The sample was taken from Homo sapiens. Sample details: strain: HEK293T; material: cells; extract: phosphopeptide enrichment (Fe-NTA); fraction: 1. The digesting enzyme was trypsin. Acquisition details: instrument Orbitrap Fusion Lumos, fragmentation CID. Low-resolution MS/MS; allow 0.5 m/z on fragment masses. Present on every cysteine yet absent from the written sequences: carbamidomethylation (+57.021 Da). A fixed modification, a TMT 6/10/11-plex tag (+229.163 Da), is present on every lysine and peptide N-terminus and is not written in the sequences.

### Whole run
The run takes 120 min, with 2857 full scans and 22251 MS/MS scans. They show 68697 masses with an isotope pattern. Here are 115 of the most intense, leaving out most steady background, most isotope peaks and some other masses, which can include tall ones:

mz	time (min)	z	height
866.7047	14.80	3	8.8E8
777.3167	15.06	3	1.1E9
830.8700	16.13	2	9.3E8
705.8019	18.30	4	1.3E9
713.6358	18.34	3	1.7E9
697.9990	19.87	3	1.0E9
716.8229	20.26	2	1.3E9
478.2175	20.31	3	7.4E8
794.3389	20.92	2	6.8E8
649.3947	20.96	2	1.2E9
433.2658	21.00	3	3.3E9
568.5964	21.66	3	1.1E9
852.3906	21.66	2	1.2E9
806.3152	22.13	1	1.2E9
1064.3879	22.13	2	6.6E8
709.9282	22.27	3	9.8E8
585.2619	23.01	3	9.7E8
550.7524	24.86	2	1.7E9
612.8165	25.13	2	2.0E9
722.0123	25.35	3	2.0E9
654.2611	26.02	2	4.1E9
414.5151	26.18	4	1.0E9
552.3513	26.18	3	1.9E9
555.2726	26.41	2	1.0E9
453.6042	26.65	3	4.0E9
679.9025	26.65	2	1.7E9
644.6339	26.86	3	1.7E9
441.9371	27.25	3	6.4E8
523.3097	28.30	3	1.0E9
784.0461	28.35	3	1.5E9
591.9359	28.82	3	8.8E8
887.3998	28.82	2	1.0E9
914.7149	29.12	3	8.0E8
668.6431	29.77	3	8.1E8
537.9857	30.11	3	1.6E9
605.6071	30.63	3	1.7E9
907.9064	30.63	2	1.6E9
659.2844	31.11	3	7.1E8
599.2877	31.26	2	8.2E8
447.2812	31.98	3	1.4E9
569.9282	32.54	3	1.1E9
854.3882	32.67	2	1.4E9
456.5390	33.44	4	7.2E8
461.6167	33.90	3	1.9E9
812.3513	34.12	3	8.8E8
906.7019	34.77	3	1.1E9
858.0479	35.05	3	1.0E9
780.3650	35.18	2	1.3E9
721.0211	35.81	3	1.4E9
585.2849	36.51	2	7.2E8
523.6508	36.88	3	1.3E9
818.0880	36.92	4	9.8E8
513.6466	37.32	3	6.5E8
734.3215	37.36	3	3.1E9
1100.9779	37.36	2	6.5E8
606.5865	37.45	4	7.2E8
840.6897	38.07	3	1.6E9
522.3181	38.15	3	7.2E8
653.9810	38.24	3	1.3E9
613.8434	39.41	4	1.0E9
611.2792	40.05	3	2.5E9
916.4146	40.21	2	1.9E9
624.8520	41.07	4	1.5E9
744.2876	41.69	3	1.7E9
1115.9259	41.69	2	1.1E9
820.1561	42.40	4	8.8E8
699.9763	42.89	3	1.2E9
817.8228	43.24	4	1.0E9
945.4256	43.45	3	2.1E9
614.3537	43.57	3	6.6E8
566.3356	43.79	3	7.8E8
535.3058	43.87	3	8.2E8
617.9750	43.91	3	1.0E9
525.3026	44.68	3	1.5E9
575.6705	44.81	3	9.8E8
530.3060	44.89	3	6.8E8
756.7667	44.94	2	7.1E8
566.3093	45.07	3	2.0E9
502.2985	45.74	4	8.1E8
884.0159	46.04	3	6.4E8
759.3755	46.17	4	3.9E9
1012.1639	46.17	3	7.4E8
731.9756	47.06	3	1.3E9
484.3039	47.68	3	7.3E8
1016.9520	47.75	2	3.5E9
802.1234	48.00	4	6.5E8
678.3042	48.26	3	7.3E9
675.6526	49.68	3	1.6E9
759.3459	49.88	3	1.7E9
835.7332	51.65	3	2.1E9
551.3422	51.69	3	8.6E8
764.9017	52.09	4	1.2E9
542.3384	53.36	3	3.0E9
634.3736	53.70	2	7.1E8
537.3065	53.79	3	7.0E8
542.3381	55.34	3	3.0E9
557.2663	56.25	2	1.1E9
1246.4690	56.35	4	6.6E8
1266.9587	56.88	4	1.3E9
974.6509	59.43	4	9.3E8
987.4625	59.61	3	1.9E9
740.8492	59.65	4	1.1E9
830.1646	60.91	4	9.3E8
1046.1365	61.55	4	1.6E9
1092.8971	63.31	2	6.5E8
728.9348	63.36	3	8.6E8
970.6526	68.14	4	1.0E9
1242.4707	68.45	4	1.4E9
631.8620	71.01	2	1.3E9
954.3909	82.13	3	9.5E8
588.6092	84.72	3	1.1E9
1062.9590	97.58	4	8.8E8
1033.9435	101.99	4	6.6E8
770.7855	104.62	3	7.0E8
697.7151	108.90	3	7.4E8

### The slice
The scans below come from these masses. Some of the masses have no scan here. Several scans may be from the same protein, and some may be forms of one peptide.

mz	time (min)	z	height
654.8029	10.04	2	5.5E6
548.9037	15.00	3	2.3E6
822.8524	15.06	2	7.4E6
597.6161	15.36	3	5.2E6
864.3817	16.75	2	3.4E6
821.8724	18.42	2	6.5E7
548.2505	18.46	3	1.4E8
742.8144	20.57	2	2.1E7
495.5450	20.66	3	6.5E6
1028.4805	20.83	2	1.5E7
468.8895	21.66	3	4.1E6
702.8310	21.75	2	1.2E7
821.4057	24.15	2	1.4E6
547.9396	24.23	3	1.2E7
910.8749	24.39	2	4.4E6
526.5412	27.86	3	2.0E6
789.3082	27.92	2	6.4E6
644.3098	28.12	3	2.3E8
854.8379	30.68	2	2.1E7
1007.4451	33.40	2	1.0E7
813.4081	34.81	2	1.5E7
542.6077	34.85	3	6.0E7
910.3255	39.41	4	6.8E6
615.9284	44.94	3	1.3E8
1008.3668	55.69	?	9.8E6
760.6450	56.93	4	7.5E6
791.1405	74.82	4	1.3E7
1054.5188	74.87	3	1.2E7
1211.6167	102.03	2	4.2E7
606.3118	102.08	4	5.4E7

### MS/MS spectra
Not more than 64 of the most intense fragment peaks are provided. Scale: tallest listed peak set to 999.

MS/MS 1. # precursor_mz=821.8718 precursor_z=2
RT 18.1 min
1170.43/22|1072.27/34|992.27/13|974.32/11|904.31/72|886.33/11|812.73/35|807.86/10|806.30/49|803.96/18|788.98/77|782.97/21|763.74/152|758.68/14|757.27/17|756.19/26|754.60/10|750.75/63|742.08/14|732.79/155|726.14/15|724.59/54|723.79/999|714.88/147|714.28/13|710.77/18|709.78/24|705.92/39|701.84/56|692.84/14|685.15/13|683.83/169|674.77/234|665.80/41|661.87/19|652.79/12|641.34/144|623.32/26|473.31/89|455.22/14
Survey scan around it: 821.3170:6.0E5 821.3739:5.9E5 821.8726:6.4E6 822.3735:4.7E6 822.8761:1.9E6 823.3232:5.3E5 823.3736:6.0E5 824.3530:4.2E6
Fragment ions: {"y2": 473.31, "y4": 641.34, "b7": 1170.43, "y4-H2O": 623.32, "b5-H3PO4": 904.31}
Peptide call: S(+79.97)RS(+79.97)TT(+79.97)PAPK (prob. 40%); alternatively S(+79.97)RST(+79.97)T(+79.97)PAPK (prob. 25%); alternatively SRS(+79.97)T(+79.97)T(+79.97)PAPK (prob. 10%); alternatively S(+79.97)RS(+79.97)T(+79.97)TPAPK (prob. 5%)
These differ only in where the modification sits.

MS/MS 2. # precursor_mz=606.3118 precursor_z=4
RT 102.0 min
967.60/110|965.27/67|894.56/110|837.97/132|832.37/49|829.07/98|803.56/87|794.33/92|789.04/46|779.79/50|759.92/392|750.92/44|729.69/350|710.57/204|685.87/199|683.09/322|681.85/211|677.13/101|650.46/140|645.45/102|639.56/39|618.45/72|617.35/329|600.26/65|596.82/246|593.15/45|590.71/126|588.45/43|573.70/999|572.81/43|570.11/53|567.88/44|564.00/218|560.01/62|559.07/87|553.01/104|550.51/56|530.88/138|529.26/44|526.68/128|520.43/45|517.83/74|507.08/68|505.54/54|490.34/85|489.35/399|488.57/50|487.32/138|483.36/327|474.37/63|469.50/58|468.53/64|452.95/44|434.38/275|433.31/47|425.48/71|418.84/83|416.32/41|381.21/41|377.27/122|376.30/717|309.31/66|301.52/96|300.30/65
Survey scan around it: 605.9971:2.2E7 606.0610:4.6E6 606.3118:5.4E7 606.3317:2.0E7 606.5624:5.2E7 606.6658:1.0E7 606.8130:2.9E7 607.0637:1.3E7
Fragment ions: {"y1": 376.30, "y2": 489.35, "y3": 617.35, "y8 2+": 530.88, "y10 2+": 685.87, "y11 2+": 729.69, "b6 2+": 418.84, "b7": 965.27, "b7 2+": 483.36, "b10 2+": 681.85, "b11 2+": 710.57, "b12 2+": 759.92, "b13 2+": 803.56, "b16 2+": 967.60, "b3-H3PO4": 487.32, "b14-H2O 2+": 837.97, "b15-H2O 2+": 894.56, "y12 2+ or b13-H2O 2+": 794.33, "y1 isotope": 377.27, "y2 isotope": 490.34, "y3 isotope": 618.45}
Peptide call: SST(+79.97)PPGESYFGVSSLQLK (prob. 45%); alternatively SS(+79.97)TPPGESYFGVSSLQLK (prob. 25%); alternatively S(+79.97)STPPGESYFGVSSLQLK (prob. 15%); alternatively SSTPPGES(+79.97)YFGVSSLQLK (prob. 10%)
These differ only in where the modification sits.

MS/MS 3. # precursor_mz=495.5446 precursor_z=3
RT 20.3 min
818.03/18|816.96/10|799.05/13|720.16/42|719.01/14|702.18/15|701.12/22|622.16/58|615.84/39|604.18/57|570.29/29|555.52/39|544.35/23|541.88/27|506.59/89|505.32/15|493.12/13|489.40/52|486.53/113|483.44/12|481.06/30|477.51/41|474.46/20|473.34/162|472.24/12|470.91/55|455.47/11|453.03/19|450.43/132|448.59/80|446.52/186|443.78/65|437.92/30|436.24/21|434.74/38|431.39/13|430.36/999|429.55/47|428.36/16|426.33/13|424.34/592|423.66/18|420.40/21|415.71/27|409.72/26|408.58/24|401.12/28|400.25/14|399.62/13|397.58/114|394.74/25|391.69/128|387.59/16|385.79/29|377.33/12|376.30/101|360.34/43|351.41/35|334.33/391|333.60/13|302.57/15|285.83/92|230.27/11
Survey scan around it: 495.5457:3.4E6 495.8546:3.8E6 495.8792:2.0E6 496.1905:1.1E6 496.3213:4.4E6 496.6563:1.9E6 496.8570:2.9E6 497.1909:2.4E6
Fragment ions: {"y1": 376.30, "y2": 473.34, "y3": 570.29, "y3 2+": 285.83, "y4 2+": 334.33, "b4-H3PO4": 720.16, "b6 2+ or b7-H3PO4 2+": 506.59, "y1 isotope": 377.33, "y2 isotope": 474.46}
Peptide call: S(+79.97)SS(+79.97)S(+79.97)PPPK (prob. 30%); alternatively S(+79.97)S(+79.97)SS(+79.97)PPPK (prob. 25%); alternatively SS(+79.97)S(+79.97)S(+79.97)PPPK (prob. 20%); alternatively S(+79.97)S(+79.97)S(+79.97)SPPPK (prob. 20%)
These differ only in where the modification sits.

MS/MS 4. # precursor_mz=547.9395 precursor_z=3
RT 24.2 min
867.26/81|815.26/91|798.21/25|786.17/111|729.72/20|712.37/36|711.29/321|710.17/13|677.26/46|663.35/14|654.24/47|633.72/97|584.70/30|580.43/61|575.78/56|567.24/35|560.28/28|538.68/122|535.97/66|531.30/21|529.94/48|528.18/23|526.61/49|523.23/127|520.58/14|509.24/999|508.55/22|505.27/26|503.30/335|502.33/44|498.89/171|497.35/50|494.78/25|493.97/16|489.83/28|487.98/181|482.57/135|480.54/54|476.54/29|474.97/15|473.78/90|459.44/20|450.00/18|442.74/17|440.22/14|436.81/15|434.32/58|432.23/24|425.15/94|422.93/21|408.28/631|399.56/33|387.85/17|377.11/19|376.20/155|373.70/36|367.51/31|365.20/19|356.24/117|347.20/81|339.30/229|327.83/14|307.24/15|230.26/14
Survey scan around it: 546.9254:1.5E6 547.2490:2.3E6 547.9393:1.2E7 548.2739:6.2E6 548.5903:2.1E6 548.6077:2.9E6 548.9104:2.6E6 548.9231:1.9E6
Fragment ions: {"y1": 376.20, "y2": 523.23, "y3": 580.43, "y4": 677.26, "y5 2+": 422.93, "y7 2+": 494.78, "y8 2+": 538.68, "b3": 567.24, "b4": 654.24, "b5": 711.29, "b5 2+": 356.24, "b9 2+": 560.28, "b10 2+": 633.72, "y2-H2O": 505.27, "y5-H3PO4 2+": 373.70, "b5-H2O 2+": 347.20, "b7-H3PO4": 867.26, "b7-H3PO4 2+": 434.32, "b10-H3PO4 2+": 584.70, "y4 2+ or a1": 339.30, "y1 isotope": 377.11, "b5 isotope": 712.37}
Peptide call: HSLSGSS(+79.97)PGM(+15.99)K (prob. 98%)

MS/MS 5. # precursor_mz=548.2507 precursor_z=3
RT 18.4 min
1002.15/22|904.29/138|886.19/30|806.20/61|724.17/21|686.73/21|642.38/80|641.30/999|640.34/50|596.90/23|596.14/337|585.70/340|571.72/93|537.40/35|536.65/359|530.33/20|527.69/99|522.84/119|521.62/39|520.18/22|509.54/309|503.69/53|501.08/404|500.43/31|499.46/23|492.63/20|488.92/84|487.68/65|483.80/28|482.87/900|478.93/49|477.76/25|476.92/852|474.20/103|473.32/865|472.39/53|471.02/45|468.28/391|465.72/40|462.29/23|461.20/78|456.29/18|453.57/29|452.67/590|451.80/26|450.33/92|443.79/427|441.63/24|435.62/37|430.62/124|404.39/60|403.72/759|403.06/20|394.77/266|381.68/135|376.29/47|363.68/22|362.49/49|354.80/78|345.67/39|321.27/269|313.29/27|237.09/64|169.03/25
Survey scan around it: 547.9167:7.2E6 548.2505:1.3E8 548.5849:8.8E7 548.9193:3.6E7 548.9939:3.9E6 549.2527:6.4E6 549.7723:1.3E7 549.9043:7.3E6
Fragment ions: {"y1": 376.29, "y2": 473.32, "y4": 641.30, "y4 2+": 321.27, "b7 2+": 585.70, "b5-H3PO4": 904.29, "b5-H3PO4 2+": 452.67, "y2 isotope": 474.20, "y4 isotope": 642.38}
Peptide call: S(+79.97)RS(+79.97)TT(+79.97)PAPK (prob. 50%); alternatively S(+79.97)RST(+79.97)T(+79.97)PAPK (prob. 45%)
These differ only in where the modification sits.

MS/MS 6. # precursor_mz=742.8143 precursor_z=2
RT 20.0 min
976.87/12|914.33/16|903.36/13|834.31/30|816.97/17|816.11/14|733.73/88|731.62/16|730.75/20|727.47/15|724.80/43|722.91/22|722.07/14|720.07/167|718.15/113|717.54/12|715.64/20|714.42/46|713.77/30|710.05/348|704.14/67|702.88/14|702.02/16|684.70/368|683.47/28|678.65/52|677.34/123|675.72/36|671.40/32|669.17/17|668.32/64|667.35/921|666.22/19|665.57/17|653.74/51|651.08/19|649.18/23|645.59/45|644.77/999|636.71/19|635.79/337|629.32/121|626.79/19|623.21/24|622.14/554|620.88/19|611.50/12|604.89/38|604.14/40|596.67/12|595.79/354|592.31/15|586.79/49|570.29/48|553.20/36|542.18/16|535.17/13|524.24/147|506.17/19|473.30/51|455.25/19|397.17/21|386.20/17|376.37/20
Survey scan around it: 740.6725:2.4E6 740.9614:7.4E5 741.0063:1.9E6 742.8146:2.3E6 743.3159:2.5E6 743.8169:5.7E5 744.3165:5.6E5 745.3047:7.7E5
Fragment ions: {"y2": 473.30, "y3": 570.29, "y4": 667.35, "y5": 834.31, "b1": 397.17, "y6-H3PO4": 903.36, "b2-H3PO4": 386.20, "b3-H3PO4": 553.20, "b4-H3PO4": 720.07, "prec-H2O 2+": 733.73, "y4 isotope": 668.32}
Peptide call: S(+79.97)SS(+79.97)S(+79.97)PPPK (prob. 80%); alternatively SS(+79.97)S(+79.97)S(+79.97)PPPK (prob. 15%)
These differ only in where the modification sits.

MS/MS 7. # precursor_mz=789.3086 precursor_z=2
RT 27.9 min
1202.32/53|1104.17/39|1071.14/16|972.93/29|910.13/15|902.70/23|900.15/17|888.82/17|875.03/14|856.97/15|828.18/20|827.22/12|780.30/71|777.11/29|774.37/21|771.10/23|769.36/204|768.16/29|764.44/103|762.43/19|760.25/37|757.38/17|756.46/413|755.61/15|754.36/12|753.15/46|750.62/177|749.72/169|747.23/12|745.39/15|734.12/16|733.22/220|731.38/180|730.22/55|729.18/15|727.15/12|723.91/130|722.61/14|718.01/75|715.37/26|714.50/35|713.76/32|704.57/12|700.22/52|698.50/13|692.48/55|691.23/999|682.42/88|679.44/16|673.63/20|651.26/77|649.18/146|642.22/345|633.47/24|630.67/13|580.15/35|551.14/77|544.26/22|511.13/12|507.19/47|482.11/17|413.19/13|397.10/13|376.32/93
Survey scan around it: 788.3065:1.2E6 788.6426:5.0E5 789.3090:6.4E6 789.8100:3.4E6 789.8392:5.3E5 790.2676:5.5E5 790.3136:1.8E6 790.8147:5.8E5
Fragment ions: {"y1": 376.32, "y2": 507.19, "y4": 733.22, "b7": 1202.32, "b2-H3PO4": 413.19, "b3-H3PO4": 580.15, "b4-H3PO4": 747.23, "b4-NH3": 828.18, "b7-H3PO4": 1104.17, "prec-H2O 2+": 780.30, "y4 isotope": 734.12}
Peptide call: S(+79.97)NS(+79.97)S(+79.97)PEMK (prob. 90%)

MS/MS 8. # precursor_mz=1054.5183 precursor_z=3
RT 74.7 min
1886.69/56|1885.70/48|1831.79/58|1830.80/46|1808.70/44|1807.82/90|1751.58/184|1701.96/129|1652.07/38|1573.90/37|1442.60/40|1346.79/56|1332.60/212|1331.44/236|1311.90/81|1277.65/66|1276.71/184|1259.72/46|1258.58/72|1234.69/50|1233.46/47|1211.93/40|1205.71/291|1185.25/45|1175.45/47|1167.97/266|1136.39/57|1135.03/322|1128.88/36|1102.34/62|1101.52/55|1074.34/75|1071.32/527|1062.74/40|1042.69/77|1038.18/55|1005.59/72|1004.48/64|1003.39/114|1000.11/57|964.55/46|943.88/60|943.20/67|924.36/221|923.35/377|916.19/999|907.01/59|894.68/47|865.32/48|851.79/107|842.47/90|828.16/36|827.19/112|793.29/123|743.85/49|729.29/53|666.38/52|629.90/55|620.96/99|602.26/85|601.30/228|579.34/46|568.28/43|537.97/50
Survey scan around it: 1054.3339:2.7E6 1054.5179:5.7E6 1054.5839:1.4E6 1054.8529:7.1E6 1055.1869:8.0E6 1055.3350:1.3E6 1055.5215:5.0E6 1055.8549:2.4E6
Fragment ions: {"y7": 827.19, "y10": 1135.03, "y12": 1331.44, "y12 2+": 666.38, "y17": 1885.70, "y17 2+": 943.20, "y22 2+": 1185.25, "b6": 793.29, "b8": 1003.39, "b9": 1074.34, "b10": 1175.45, "b11": 1276.71, "b13 2+": 743.85, "b14": 1573.90, "b15": 1701.96, "b15 2+": 851.79, "b16": 1830.80, "b16 2+": 916.19, "b17 2+": 964.55, "b19 2+": 1071.32, "b21 2+": 1167.97, "b24 2+": 1311.90, "y7-H3PO4": 729.29, "y9-H3PO4": 923.35, "y12-H3PO4": 1233.46, "y13-H2O": 1442.60, "b11-H2O": 1258.58, "b15-H2O 2+": 842.47, "y7 isotope": 828.16, "b8 isotope": 1004.48, "b11-H2O isotope": 1259.72, "b11 isotope": 1277.65, "y12 isotope": 1332.60, "b16 isotope": 1831.79, "y17 isotope": 1886.69}
Peptide call: HGGSPQPLATTPLSQEPVNPPSEAS(+79.97)PTR (prob. 85%); alternatively HGGSPQPLATTPLSQEPVNPPSEASPT(+79.97)R (prob. 10%); alternatively HGGSPQPLATTPLSQEPVNPPS(+79.97)EASPTR (prob. 5%)
These differ only in where the modification sits.

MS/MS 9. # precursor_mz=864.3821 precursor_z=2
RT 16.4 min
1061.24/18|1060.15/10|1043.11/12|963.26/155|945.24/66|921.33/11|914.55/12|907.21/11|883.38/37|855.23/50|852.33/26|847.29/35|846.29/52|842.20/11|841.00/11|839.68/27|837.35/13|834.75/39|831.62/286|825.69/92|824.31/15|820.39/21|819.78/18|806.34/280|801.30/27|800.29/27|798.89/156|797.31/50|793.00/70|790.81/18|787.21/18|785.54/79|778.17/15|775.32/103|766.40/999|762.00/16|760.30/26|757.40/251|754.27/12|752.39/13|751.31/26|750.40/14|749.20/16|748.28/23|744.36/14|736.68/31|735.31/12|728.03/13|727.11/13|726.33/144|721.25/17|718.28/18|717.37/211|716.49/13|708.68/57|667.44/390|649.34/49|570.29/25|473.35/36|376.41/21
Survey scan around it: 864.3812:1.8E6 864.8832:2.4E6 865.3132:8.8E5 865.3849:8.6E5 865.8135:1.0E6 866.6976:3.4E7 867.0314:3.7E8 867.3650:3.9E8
Fragment ions: {"y1": 376.41, "y2": 473.35, "y3": 570.29, "y4": 667.44, "y4-H2O": 649.34, "b6-H3PO4": 963.26}
Peptide call: S(+79.97)RS(+79.97)SSS(+79.97)PPPK (prob. 15%); alternatively SRS(+79.97)S(+79.97)SS(+79.97)PPPK (prob. 15%); alternatively S(+79.97)RSS(+79.97)SS(+79.97)PPPK (prob. 15%); alternatively SRS(+79.97)SS(+79.97)S(+79.97)PPPK (prob. 10%)
These differ only in where the modification sits.

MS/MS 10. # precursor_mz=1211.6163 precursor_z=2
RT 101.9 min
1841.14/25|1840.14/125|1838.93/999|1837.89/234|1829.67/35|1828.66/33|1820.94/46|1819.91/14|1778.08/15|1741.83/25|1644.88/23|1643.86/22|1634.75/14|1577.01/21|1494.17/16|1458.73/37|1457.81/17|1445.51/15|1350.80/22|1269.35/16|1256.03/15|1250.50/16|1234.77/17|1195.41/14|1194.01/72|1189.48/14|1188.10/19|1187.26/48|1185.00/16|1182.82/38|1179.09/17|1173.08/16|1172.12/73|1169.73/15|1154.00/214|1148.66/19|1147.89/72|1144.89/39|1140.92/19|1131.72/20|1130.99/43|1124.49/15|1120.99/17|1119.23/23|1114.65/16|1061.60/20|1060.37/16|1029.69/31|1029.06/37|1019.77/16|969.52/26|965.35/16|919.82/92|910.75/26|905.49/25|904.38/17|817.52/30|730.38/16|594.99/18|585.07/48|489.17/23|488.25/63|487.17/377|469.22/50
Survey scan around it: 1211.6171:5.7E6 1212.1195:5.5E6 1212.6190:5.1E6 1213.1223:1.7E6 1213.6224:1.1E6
Fragment ions: {"y5": 817.52, "y13": 1643.86, "y15": 1837.89, "y15 2+": 919.82, "b3": 585.07, "y15-NH3": 1820.94, "b3-H3PO4": 487.17, "b3-H3PO4 isotope": 488.25, "y13 isotope": 1644.88}
Peptide call: SST(+79.97)PPGESYFGVSSLQLK (prob. 40%); alternatively S(+79.97)STPPGESYFGVSSLQLK (prob. 30%); alternatively SS(+79.97)TPPGESYFGVSSLQLK (prob. 15%)
These differ only in where the modification sits.

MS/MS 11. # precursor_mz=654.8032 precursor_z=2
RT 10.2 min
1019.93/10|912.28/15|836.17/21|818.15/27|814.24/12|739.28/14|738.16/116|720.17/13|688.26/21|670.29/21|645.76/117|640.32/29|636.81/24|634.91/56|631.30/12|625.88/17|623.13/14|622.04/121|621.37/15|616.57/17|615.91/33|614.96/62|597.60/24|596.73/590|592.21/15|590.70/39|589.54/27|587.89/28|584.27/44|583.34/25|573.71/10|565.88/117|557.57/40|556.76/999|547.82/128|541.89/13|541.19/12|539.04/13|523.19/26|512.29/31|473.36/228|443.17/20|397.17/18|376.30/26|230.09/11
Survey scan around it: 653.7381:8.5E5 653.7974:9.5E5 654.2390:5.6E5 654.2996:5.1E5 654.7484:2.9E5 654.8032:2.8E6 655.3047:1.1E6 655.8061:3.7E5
Fragment ions: {"y1": 376.30, "y2": 473.36, "b5": 836.17, "y3-H2O": 583.34, "y3-NH3": 584.27, "y4-H3PO4": 670.29, "b3-H3PO4": 443.17, "b3-H2O": 523.19, "b5-H3PO4": 738.16, "b5-H2O": 818.15, "prec-H2O 2+": 645.76, "b5-H3PO4 isotope": 739.28}
Peptide call: S(+79.97)GSS(+79.97)QPK (prob. 65%); alternatively S(+79.97)GS(+79.97)SQPK (prob. 30%)
These differ only in where the modification sits.

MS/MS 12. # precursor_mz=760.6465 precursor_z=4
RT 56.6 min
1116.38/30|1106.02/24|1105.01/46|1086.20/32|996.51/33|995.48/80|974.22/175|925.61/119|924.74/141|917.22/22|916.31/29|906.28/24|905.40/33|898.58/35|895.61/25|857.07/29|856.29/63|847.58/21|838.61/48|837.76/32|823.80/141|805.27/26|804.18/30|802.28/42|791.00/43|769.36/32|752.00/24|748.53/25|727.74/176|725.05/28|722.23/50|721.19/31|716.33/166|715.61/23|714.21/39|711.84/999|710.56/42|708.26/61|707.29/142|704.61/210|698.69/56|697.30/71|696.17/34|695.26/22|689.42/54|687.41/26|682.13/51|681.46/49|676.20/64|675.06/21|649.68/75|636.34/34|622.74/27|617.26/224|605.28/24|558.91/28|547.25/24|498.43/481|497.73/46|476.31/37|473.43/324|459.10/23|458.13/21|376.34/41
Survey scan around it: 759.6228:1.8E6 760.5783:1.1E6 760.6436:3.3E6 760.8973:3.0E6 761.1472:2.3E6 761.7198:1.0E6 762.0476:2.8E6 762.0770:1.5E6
Fragment ions: {"y1": 376.34, "y2": 473.43, "y3": 636.34, "y15 2+": 974.22, "y4-NH3": 716.33, "b5-H3PO4 2+": 498.43, "b16-H3PO4 2+": 1105.01, "b18-H3PO4 3+": 823.80, "y15-H3PO4 3+ or y14 3+": 617.26, "y6-H2O or b5-H3PO4": 995.48}
Peptide call: VKPET(+79.97)PPRQSHSGSIS(+79.97)PYPK (prob. 70%); alternatively VKPET(+79.97)PPRQSHS(+79.97)GSISPYPK (prob. 10%); alternatively VKPET(+79.97)PPRQSHSGS(+79.97)ISPYPK (prob. 10%)
These differ only in where the modification sits.

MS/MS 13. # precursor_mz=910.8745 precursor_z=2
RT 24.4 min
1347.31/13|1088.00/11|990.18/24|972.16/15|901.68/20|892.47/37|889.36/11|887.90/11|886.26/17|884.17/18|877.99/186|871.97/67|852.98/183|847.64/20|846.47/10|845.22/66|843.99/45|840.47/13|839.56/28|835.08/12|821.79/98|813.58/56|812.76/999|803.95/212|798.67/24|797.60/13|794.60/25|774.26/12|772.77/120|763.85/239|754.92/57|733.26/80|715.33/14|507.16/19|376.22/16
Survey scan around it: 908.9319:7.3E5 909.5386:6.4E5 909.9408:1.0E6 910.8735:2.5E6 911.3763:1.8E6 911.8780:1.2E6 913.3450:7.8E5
Relative to scan 7, this peptide measures about 243.13 Da heavier. The peaks in common include that scan's y1, y2 and y4.
Fragment ions: {"y1": 376.22, "y2": 507.16, "y4": 733.26, "y6-H3PO4": 889.36, "b6-H3PO4": 990.18, "b9-H3PO4": 1347.31, "prec-H2O 2+": 901.68}
Peptide call: S(+79.97)RS(+79.97)NSS(+79.97)PEMK (prob. 55%); alternatively SRS(+79.97)NS(+79.97)S(+79.97)PEMK (prob. 10%); alternatively S(+79.97)RSNS(+79.97)S(+79.97)PEMK (prob. 10%); alternatively S(+79.97)RS(+79.97)NS(+79.97)SPEMK (prob. 10%)
These differ only in where the modification sits.

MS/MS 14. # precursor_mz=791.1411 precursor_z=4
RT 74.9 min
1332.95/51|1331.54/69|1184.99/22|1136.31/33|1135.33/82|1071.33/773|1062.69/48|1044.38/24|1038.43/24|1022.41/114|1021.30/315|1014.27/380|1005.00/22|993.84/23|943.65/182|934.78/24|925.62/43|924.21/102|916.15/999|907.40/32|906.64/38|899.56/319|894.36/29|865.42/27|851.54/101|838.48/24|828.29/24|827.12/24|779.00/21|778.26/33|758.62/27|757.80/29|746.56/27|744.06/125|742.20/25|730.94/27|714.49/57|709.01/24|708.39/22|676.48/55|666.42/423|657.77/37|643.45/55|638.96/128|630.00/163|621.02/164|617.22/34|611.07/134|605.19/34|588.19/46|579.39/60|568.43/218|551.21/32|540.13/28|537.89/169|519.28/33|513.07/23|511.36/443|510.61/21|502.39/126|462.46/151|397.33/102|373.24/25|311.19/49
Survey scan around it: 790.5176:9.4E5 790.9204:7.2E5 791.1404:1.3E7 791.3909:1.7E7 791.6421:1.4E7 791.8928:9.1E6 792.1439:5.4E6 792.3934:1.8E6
Same neutral mass as scan 8, in a different charge state and at about the same time. Recurring here: that scan's b16 2+, b19 2+, y7, y10, y12, y12 2+, y17 2+ and y22 2+.
Fragment ions: {"y3": 373.24, "y4": 540.13, "y5": 611.07, "y7": 827.12, "y8": 924.21, "y9": 1021.30, "y9 2+": 511.36, "y10": 1135.33, "y12": 1331.54, "y12 2+": 666.42, "y15 2+": 838.48, "y17 2+": 943.65, "y18 2+": 993.84, "y19 2+": 1044.38, "y22 2+": 1184.99, "b6 2+": 397.33, "b8 2+": 502.39, "b9 2+": 537.89, "b10 2+": 588.19, "b11 2+": 638.96, "b13 2+": 744.06, "b15 2+": 851.54, "b16 2+": 916.15, "b18 2+": 1014.27, "b19 2+": 1071.33, "y5-H3PO4": 513.07, "y10-H3PO4 2+": 519.28, "y12-H3PO4 2+": 617.22, "y17-H3PO4 2+": 894.36, "y9-H3PO4 2+ or y8 2+": 462.46, "y9 isotope": 1022.41}
Peptide call: HGGSPQPLATTPLSQEPVNPPSEAS(+79.97)PTR (prob. 95%)

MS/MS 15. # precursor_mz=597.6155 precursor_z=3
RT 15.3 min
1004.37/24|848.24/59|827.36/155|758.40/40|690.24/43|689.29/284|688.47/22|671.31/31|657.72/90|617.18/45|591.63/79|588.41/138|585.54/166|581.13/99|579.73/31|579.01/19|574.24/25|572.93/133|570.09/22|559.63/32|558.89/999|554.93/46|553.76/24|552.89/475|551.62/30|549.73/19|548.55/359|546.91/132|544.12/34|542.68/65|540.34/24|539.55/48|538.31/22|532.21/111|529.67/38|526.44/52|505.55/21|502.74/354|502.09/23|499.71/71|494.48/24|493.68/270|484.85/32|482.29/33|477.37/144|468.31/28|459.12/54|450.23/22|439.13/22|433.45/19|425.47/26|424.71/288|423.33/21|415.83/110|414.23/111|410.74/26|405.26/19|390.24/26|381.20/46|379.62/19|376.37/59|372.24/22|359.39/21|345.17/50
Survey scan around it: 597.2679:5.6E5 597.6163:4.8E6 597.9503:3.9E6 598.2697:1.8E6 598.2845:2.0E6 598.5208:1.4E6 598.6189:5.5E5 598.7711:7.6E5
Fragment ions: {"y1": 376.37, "y2": 477.37, "y4": 689.29, "b3": 617.18, "b6": 848.24, "b6 2+": 424.71, "b7 2+": 468.31, "b10 2+": 657.72, "y5-H3PO4": 758.40, "y6-H3PO4 2+": 423.33, "b6-H2O 2+": 415.83, "b8-H3PO4": 1004.37, "b8-H3PO4 2+": 502.74, "y4 isotope": 690.24}
Peptide call: YSHSGSSS(+79.97)PDTK (prob. 95%)

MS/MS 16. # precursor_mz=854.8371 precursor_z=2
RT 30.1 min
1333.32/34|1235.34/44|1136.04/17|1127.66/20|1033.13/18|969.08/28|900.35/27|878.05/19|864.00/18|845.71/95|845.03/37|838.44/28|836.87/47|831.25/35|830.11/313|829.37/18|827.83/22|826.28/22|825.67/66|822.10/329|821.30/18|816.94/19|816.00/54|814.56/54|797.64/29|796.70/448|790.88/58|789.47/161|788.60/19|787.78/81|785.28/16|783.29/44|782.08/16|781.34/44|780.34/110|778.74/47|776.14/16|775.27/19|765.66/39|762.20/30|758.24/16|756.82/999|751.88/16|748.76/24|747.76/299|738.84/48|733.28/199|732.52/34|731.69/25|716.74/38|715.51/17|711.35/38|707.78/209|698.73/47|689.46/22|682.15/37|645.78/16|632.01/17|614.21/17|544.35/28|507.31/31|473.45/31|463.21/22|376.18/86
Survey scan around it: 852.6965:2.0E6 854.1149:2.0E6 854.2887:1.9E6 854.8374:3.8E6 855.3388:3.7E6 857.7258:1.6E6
Fragment ions: {"y1": 376.18, "y2": 507.31, "y4": 733.28, "y5": 900.35, "b9": 1333.32, "b3-H3PO4": 473.45, "b4-H3PO4": 544.35, "b5-H3PO4": 711.35, "b9-H3PO4": 1235.34, "prec-H2O 2+": 845.71}
Peptide call: S(+79.97)SSAS(+79.97)S(+79.97)PEMK (prob. 35%); alternatively SS(+79.97)SAS(+79.97)S(+79.97)PEMK (prob. 35%); alternatively SSS(+79.97)AS(+79.97)S(+79.97)PEMK (prob. 15%)
These differ only in where the modification sits.

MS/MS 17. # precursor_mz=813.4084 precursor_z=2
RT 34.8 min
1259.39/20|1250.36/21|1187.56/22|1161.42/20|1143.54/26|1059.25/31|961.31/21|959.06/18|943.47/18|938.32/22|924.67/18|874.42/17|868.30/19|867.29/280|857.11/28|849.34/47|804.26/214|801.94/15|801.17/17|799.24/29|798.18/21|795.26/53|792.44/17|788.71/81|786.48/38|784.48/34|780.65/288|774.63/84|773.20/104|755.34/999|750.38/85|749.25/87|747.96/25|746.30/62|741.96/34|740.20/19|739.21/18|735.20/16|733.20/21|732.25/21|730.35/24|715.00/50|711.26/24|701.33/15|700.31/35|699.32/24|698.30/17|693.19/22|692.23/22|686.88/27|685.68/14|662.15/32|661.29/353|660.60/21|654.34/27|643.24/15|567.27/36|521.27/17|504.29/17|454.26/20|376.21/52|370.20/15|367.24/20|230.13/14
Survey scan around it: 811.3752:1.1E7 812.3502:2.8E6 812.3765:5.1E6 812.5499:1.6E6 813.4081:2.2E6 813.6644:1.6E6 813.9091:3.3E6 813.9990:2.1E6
Compared with scan 4, the neutral mass is about 15.99 Da lighter. The peaks in common include that scan's b3, b4, b5 and y1. Moved by the same mass: that scan's y4 to 661.29.
Fragment ions: {"y1": 376.21, "y4": 661.29, "y10": 1259.39, "b1": 367.24, "b3": 567.27, "b4": 654.34, "b5": 711.26, "b10": 1250.36, "y5-H3PO4": 730.35, "y7-H3PO4": 874.42, "y8-H3PO4": 961.31, "b7-H3PO4": 867.29, "prec-H2O 2+": 804.26, "y4 isotope": 662.15, "b7-H3PO4 isotope": 868.30}
Peptide call: HSLSGSS(+79.97)PGMK (prob. 95%)

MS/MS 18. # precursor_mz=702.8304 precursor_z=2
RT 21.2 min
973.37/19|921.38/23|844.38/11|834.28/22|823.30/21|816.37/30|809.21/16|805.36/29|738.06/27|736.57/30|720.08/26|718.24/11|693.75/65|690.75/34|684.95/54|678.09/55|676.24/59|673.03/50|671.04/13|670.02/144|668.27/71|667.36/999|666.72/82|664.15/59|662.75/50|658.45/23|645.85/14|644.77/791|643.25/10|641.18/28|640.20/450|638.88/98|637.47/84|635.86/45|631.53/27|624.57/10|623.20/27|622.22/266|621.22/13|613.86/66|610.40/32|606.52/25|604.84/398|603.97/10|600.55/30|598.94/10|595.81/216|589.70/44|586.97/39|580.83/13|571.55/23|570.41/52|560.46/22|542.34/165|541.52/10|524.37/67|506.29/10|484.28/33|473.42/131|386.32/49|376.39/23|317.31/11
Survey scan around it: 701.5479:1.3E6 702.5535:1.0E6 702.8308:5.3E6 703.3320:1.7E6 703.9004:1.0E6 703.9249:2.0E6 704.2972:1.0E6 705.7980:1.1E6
Fragment ions: {"y1": 376.39, "y2": 473.42, "y3": 570.41, "y4": 667.36, "y6": 921.38, "b2": 484.28, "y5-H3PO4": 736.57, "y5-H2O": 816.37, "b2-H3PO4": 386.32, "b4-H3PO4": 640.20, "y3 isotope": 571.55, "b4-H3PO4 isotope": 641.18, "y4 isotope": 668.27}
Peptide call: SS(+79.97)SS(+79.97)PPPK (prob. 80%); alternatively S(+79.97)SSS(+79.97)PPPK (prob. 15%)
These differ only in where the modification sits.

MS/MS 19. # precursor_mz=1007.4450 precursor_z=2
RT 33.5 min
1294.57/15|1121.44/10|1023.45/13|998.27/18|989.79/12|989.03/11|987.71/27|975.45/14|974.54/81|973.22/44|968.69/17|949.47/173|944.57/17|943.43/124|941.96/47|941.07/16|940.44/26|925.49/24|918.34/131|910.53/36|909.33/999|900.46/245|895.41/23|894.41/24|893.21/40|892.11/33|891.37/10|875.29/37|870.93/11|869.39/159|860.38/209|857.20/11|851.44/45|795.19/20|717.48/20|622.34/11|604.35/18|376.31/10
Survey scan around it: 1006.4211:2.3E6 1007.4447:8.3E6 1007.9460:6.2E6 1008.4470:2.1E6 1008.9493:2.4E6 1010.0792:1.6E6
Fragment ions: {"y3": 604.35, "y4": 717.48, "y6": 943.43, "y6-H2O": 925.49, "b3-H3PO4": 622.34, "b6-H3PO4": 973.22, "y6 isotope": 944.57}
Peptide call: S(+79.97)RS(+79.97)PSS(+79.97)PELNNK (prob. 75%); alternatively SRS(+79.97)PS(+79.97)S(+79.97)PELNNK (prob. 5%)
These differ only in where the modification sits.

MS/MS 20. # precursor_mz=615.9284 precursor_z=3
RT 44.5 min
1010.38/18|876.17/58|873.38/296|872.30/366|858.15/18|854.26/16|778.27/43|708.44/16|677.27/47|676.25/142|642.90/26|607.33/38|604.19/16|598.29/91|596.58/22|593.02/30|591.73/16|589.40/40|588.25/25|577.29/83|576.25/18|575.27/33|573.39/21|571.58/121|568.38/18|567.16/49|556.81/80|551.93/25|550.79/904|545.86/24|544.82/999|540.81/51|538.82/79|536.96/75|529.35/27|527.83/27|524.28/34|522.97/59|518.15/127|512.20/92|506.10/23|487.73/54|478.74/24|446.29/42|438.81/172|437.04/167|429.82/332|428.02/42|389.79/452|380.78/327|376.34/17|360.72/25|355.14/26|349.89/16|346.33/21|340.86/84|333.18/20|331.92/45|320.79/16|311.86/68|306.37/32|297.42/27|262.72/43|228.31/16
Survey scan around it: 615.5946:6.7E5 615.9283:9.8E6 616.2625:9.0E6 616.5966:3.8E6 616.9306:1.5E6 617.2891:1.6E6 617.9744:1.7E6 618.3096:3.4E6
Fragment ions: {"y3": 333.18, "y4": 446.29, "y5": 575.27, "y8": 872.30, "y8 2+": 437.04, "y11-H3PO4 2+": 598.29, "b3-H3PO4 2+": 311.86, "b4-H3PO4 2+": 355.14, "b5-H3PO4": 876.17, "b5-H3PO4 2+": 438.81, "b7-H3PO4 2+": 536.96, "y6 or y12-H3PO4 2+": 676.25}
Peptide call: S(+79.97)RS(+79.97)SS(+79.97)PVTELASR (prob. 80%); alternatively S(+79.97)RSS(+79.97)S(+79.97)PVTELASR (prob. 15%)
These differ only in where the modification sits.

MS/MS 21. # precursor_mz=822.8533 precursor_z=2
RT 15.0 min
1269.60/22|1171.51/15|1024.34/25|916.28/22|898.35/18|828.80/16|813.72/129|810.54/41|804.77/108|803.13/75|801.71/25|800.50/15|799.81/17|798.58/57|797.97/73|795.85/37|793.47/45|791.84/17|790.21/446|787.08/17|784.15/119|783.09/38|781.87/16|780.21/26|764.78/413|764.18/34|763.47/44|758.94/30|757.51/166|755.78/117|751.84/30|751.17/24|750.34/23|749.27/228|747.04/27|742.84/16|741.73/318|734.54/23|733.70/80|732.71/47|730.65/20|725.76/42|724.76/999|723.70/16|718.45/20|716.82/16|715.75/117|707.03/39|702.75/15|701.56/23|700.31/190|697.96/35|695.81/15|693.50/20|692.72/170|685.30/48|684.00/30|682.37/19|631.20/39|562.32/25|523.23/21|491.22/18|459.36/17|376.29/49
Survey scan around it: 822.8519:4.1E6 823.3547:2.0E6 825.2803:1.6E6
Fragment ions: {"y2": 523.23, "y4": 749.27, "y5": 916.28, "b4": 562.32, "b9": 1269.60, "b5-H3PO4": 631.20, "b8-H3PO4": 1024.34, "b9-H3PO4": 1171.51, "prec-H2O 2+": 813.72, "y4 isotope": 750.34}
Peptide call: SSSAS(+79.97)S(+79.97)PEM(+15.99)K (prob. 85%)

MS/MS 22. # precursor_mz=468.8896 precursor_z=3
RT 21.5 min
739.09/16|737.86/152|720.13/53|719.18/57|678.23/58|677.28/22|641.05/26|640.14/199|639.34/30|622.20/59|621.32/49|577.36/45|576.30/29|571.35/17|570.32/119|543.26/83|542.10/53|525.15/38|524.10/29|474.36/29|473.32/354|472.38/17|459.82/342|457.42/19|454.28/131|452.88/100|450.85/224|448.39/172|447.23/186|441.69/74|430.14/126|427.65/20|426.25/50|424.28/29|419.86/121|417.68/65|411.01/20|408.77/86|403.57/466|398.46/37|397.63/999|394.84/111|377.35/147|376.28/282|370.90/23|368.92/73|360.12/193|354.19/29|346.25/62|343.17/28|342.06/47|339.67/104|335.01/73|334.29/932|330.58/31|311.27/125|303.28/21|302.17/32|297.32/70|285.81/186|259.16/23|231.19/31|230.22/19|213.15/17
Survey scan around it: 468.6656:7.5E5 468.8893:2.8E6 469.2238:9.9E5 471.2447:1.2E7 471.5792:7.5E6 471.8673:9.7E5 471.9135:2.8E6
Fragment ions: {"y1": 376.28, "y2": 473.32, "y3": 570.32, "y3 2+": 285.81, "y4 2+": 334.29, "b4-H3PO4": 640.14, "a3": 543.26, "y2 isotope": 474.36, "b4-H3PO4 isotope": 641.05}
Peptide call: SS(+79.97)SS(+79.97)PPPK (prob. 40%); alternatively S(+79.97)SSS(+79.97)PPPK (prob. 35%); alternatively S(+79.97)S(+79.97)SSPPPK (prob. 5%); alternatively SSS(+79.97)S(+79.97)PPPK (prob. 5%)
These differ only in where the modification sits.

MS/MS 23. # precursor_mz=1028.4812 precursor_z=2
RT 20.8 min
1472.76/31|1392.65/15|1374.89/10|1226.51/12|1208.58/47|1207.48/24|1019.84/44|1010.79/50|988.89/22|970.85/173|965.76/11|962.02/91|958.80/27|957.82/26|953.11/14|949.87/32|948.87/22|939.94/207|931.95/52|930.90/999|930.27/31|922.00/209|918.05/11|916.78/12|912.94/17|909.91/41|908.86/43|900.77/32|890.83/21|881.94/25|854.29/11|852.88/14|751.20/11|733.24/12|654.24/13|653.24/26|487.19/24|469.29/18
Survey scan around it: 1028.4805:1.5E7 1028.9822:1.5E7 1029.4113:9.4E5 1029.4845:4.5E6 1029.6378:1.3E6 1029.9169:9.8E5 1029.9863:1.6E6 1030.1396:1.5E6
Fragment ions: {"y5": 487.19, "y7-H3PO4": 653.24, "b10-H3PO4": 1207.48}
Peptide call: THTTALAGRS(+79.97)PS(+79.97)PASGR (prob. 55%); alternatively THTTALAGRS(+79.97)PSPAS(+79.97)GR (prob. 15%)
These differ only in where the modification sits.

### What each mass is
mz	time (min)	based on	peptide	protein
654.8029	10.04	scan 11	S(+79.97)GSS(+79.97)QPK (site uncertain)	SRRM2
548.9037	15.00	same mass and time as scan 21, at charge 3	SSSAS(+79.97)S(+79.97)PEM(+15.99)K	SRRM2
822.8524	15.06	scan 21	SSSAS(+79.97)S(+79.97)PEM(+15.99)K	SRRM2
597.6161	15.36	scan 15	YSHSGSSS(+79.97)PDTK	SRRM2
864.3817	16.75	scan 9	S(+79.97)RS(+79.97)SSS(+79.97)PPPK (only a guess)	SRRM2, if the peptide is right
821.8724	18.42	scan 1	S(+79.97)RS(+79.97)TT(+79.97)PAPK (site uncertain)	SRRM2
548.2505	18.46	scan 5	S(+79.97)RS(+79.97)TT(+79.97)PAPK (site uncertain)	SRRM2
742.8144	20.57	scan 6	S(+79.97)SS(+79.97)S(+79.97)PPPK (site uncertain)	SRRM2
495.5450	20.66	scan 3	S(+79.97)SS(+79.97)S(+79.97)PPPK (site uncertain)	SRRM2
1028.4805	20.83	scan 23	THTTALAGRS(+79.97)PS(+79.97)PASGR (uncertain)	SRRM2, if the peptide is right
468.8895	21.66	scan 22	SS(+79.97)SS(+79.97)PPPK (site uncertain)	SRRM2
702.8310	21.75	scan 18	SS(+79.97)SS(+79.97)PPPK (site uncertain)	SRRM2
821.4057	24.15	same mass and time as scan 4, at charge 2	HSLSGSS(+79.97)PGM(+15.99)K	SRRM2
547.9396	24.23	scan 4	HSLSGSS(+79.97)PGM(+15.99)K	SRRM2
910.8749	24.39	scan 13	S(+79.97)RS(+79.97)NSS(+79.97)PEMK (site uncertain)	SRRM2
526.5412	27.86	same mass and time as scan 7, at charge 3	S(+79.97)NS(+79.97)S(+79.97)PEMK	SRRM2
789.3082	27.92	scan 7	S(+79.97)NS(+79.97)S(+79.97)PEMK	SRRM2
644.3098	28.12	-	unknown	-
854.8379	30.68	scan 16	S(+79.97)SSAS(+79.97)S(+79.97)PEMK (site uncertain)	SRRM2
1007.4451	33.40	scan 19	S(+79.97)RS(+79.97)PSS(+79.97)PELNNK (uncertain)	SRRM2, if the peptide is right
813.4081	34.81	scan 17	HSLSGSS(+79.97)PGMK	SRRM2
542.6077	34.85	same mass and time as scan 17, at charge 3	HSLSGSS(+79.97)PGMK	SRRM2
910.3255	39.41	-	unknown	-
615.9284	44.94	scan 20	S(+79.97)RS(+79.97)SS(+79.97)PVTELASR (site uncertain)	SRRM2
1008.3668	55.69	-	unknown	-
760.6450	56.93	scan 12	VKPET(+79.97)PPRQSHSGSIS(+79.97)PYPK (site uncertain)	SRRM2
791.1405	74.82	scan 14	HGGSPQPLATTPLSQEPVNPPSEAS(+79.97)PTR	SRRM2
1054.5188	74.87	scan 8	HGGSPQPLATTPLSQEPVNPPSEAS(+79.97)PTR (site uncertain)	SRRM2
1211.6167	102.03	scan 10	SST(+79.97)PPGESYFGVSSLQLK (site uncertain)	SRRM2
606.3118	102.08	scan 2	SST(+79.97)PPGESYFGVSSLQLK (site uncertain)	SRRM2

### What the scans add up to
- Scans 1, 2, 3, 4, 5, 6, 7, 8, 10, 11, 12, 13, 14, 15, 16, 17, 18, 20, 21 and 22: 12 peptides of Serine/arginine repetitive matrix protein 2 (SRRM2, Q9UQ35). These scans cover residues 248-256, 374-401, 741-750, 799-805, 817-824, 967-998, 1041-1058, 1099-1111, 1419-1428 and 1457-1467 of its 2752 residues. Scans 9, 19 and 23 may belong here too.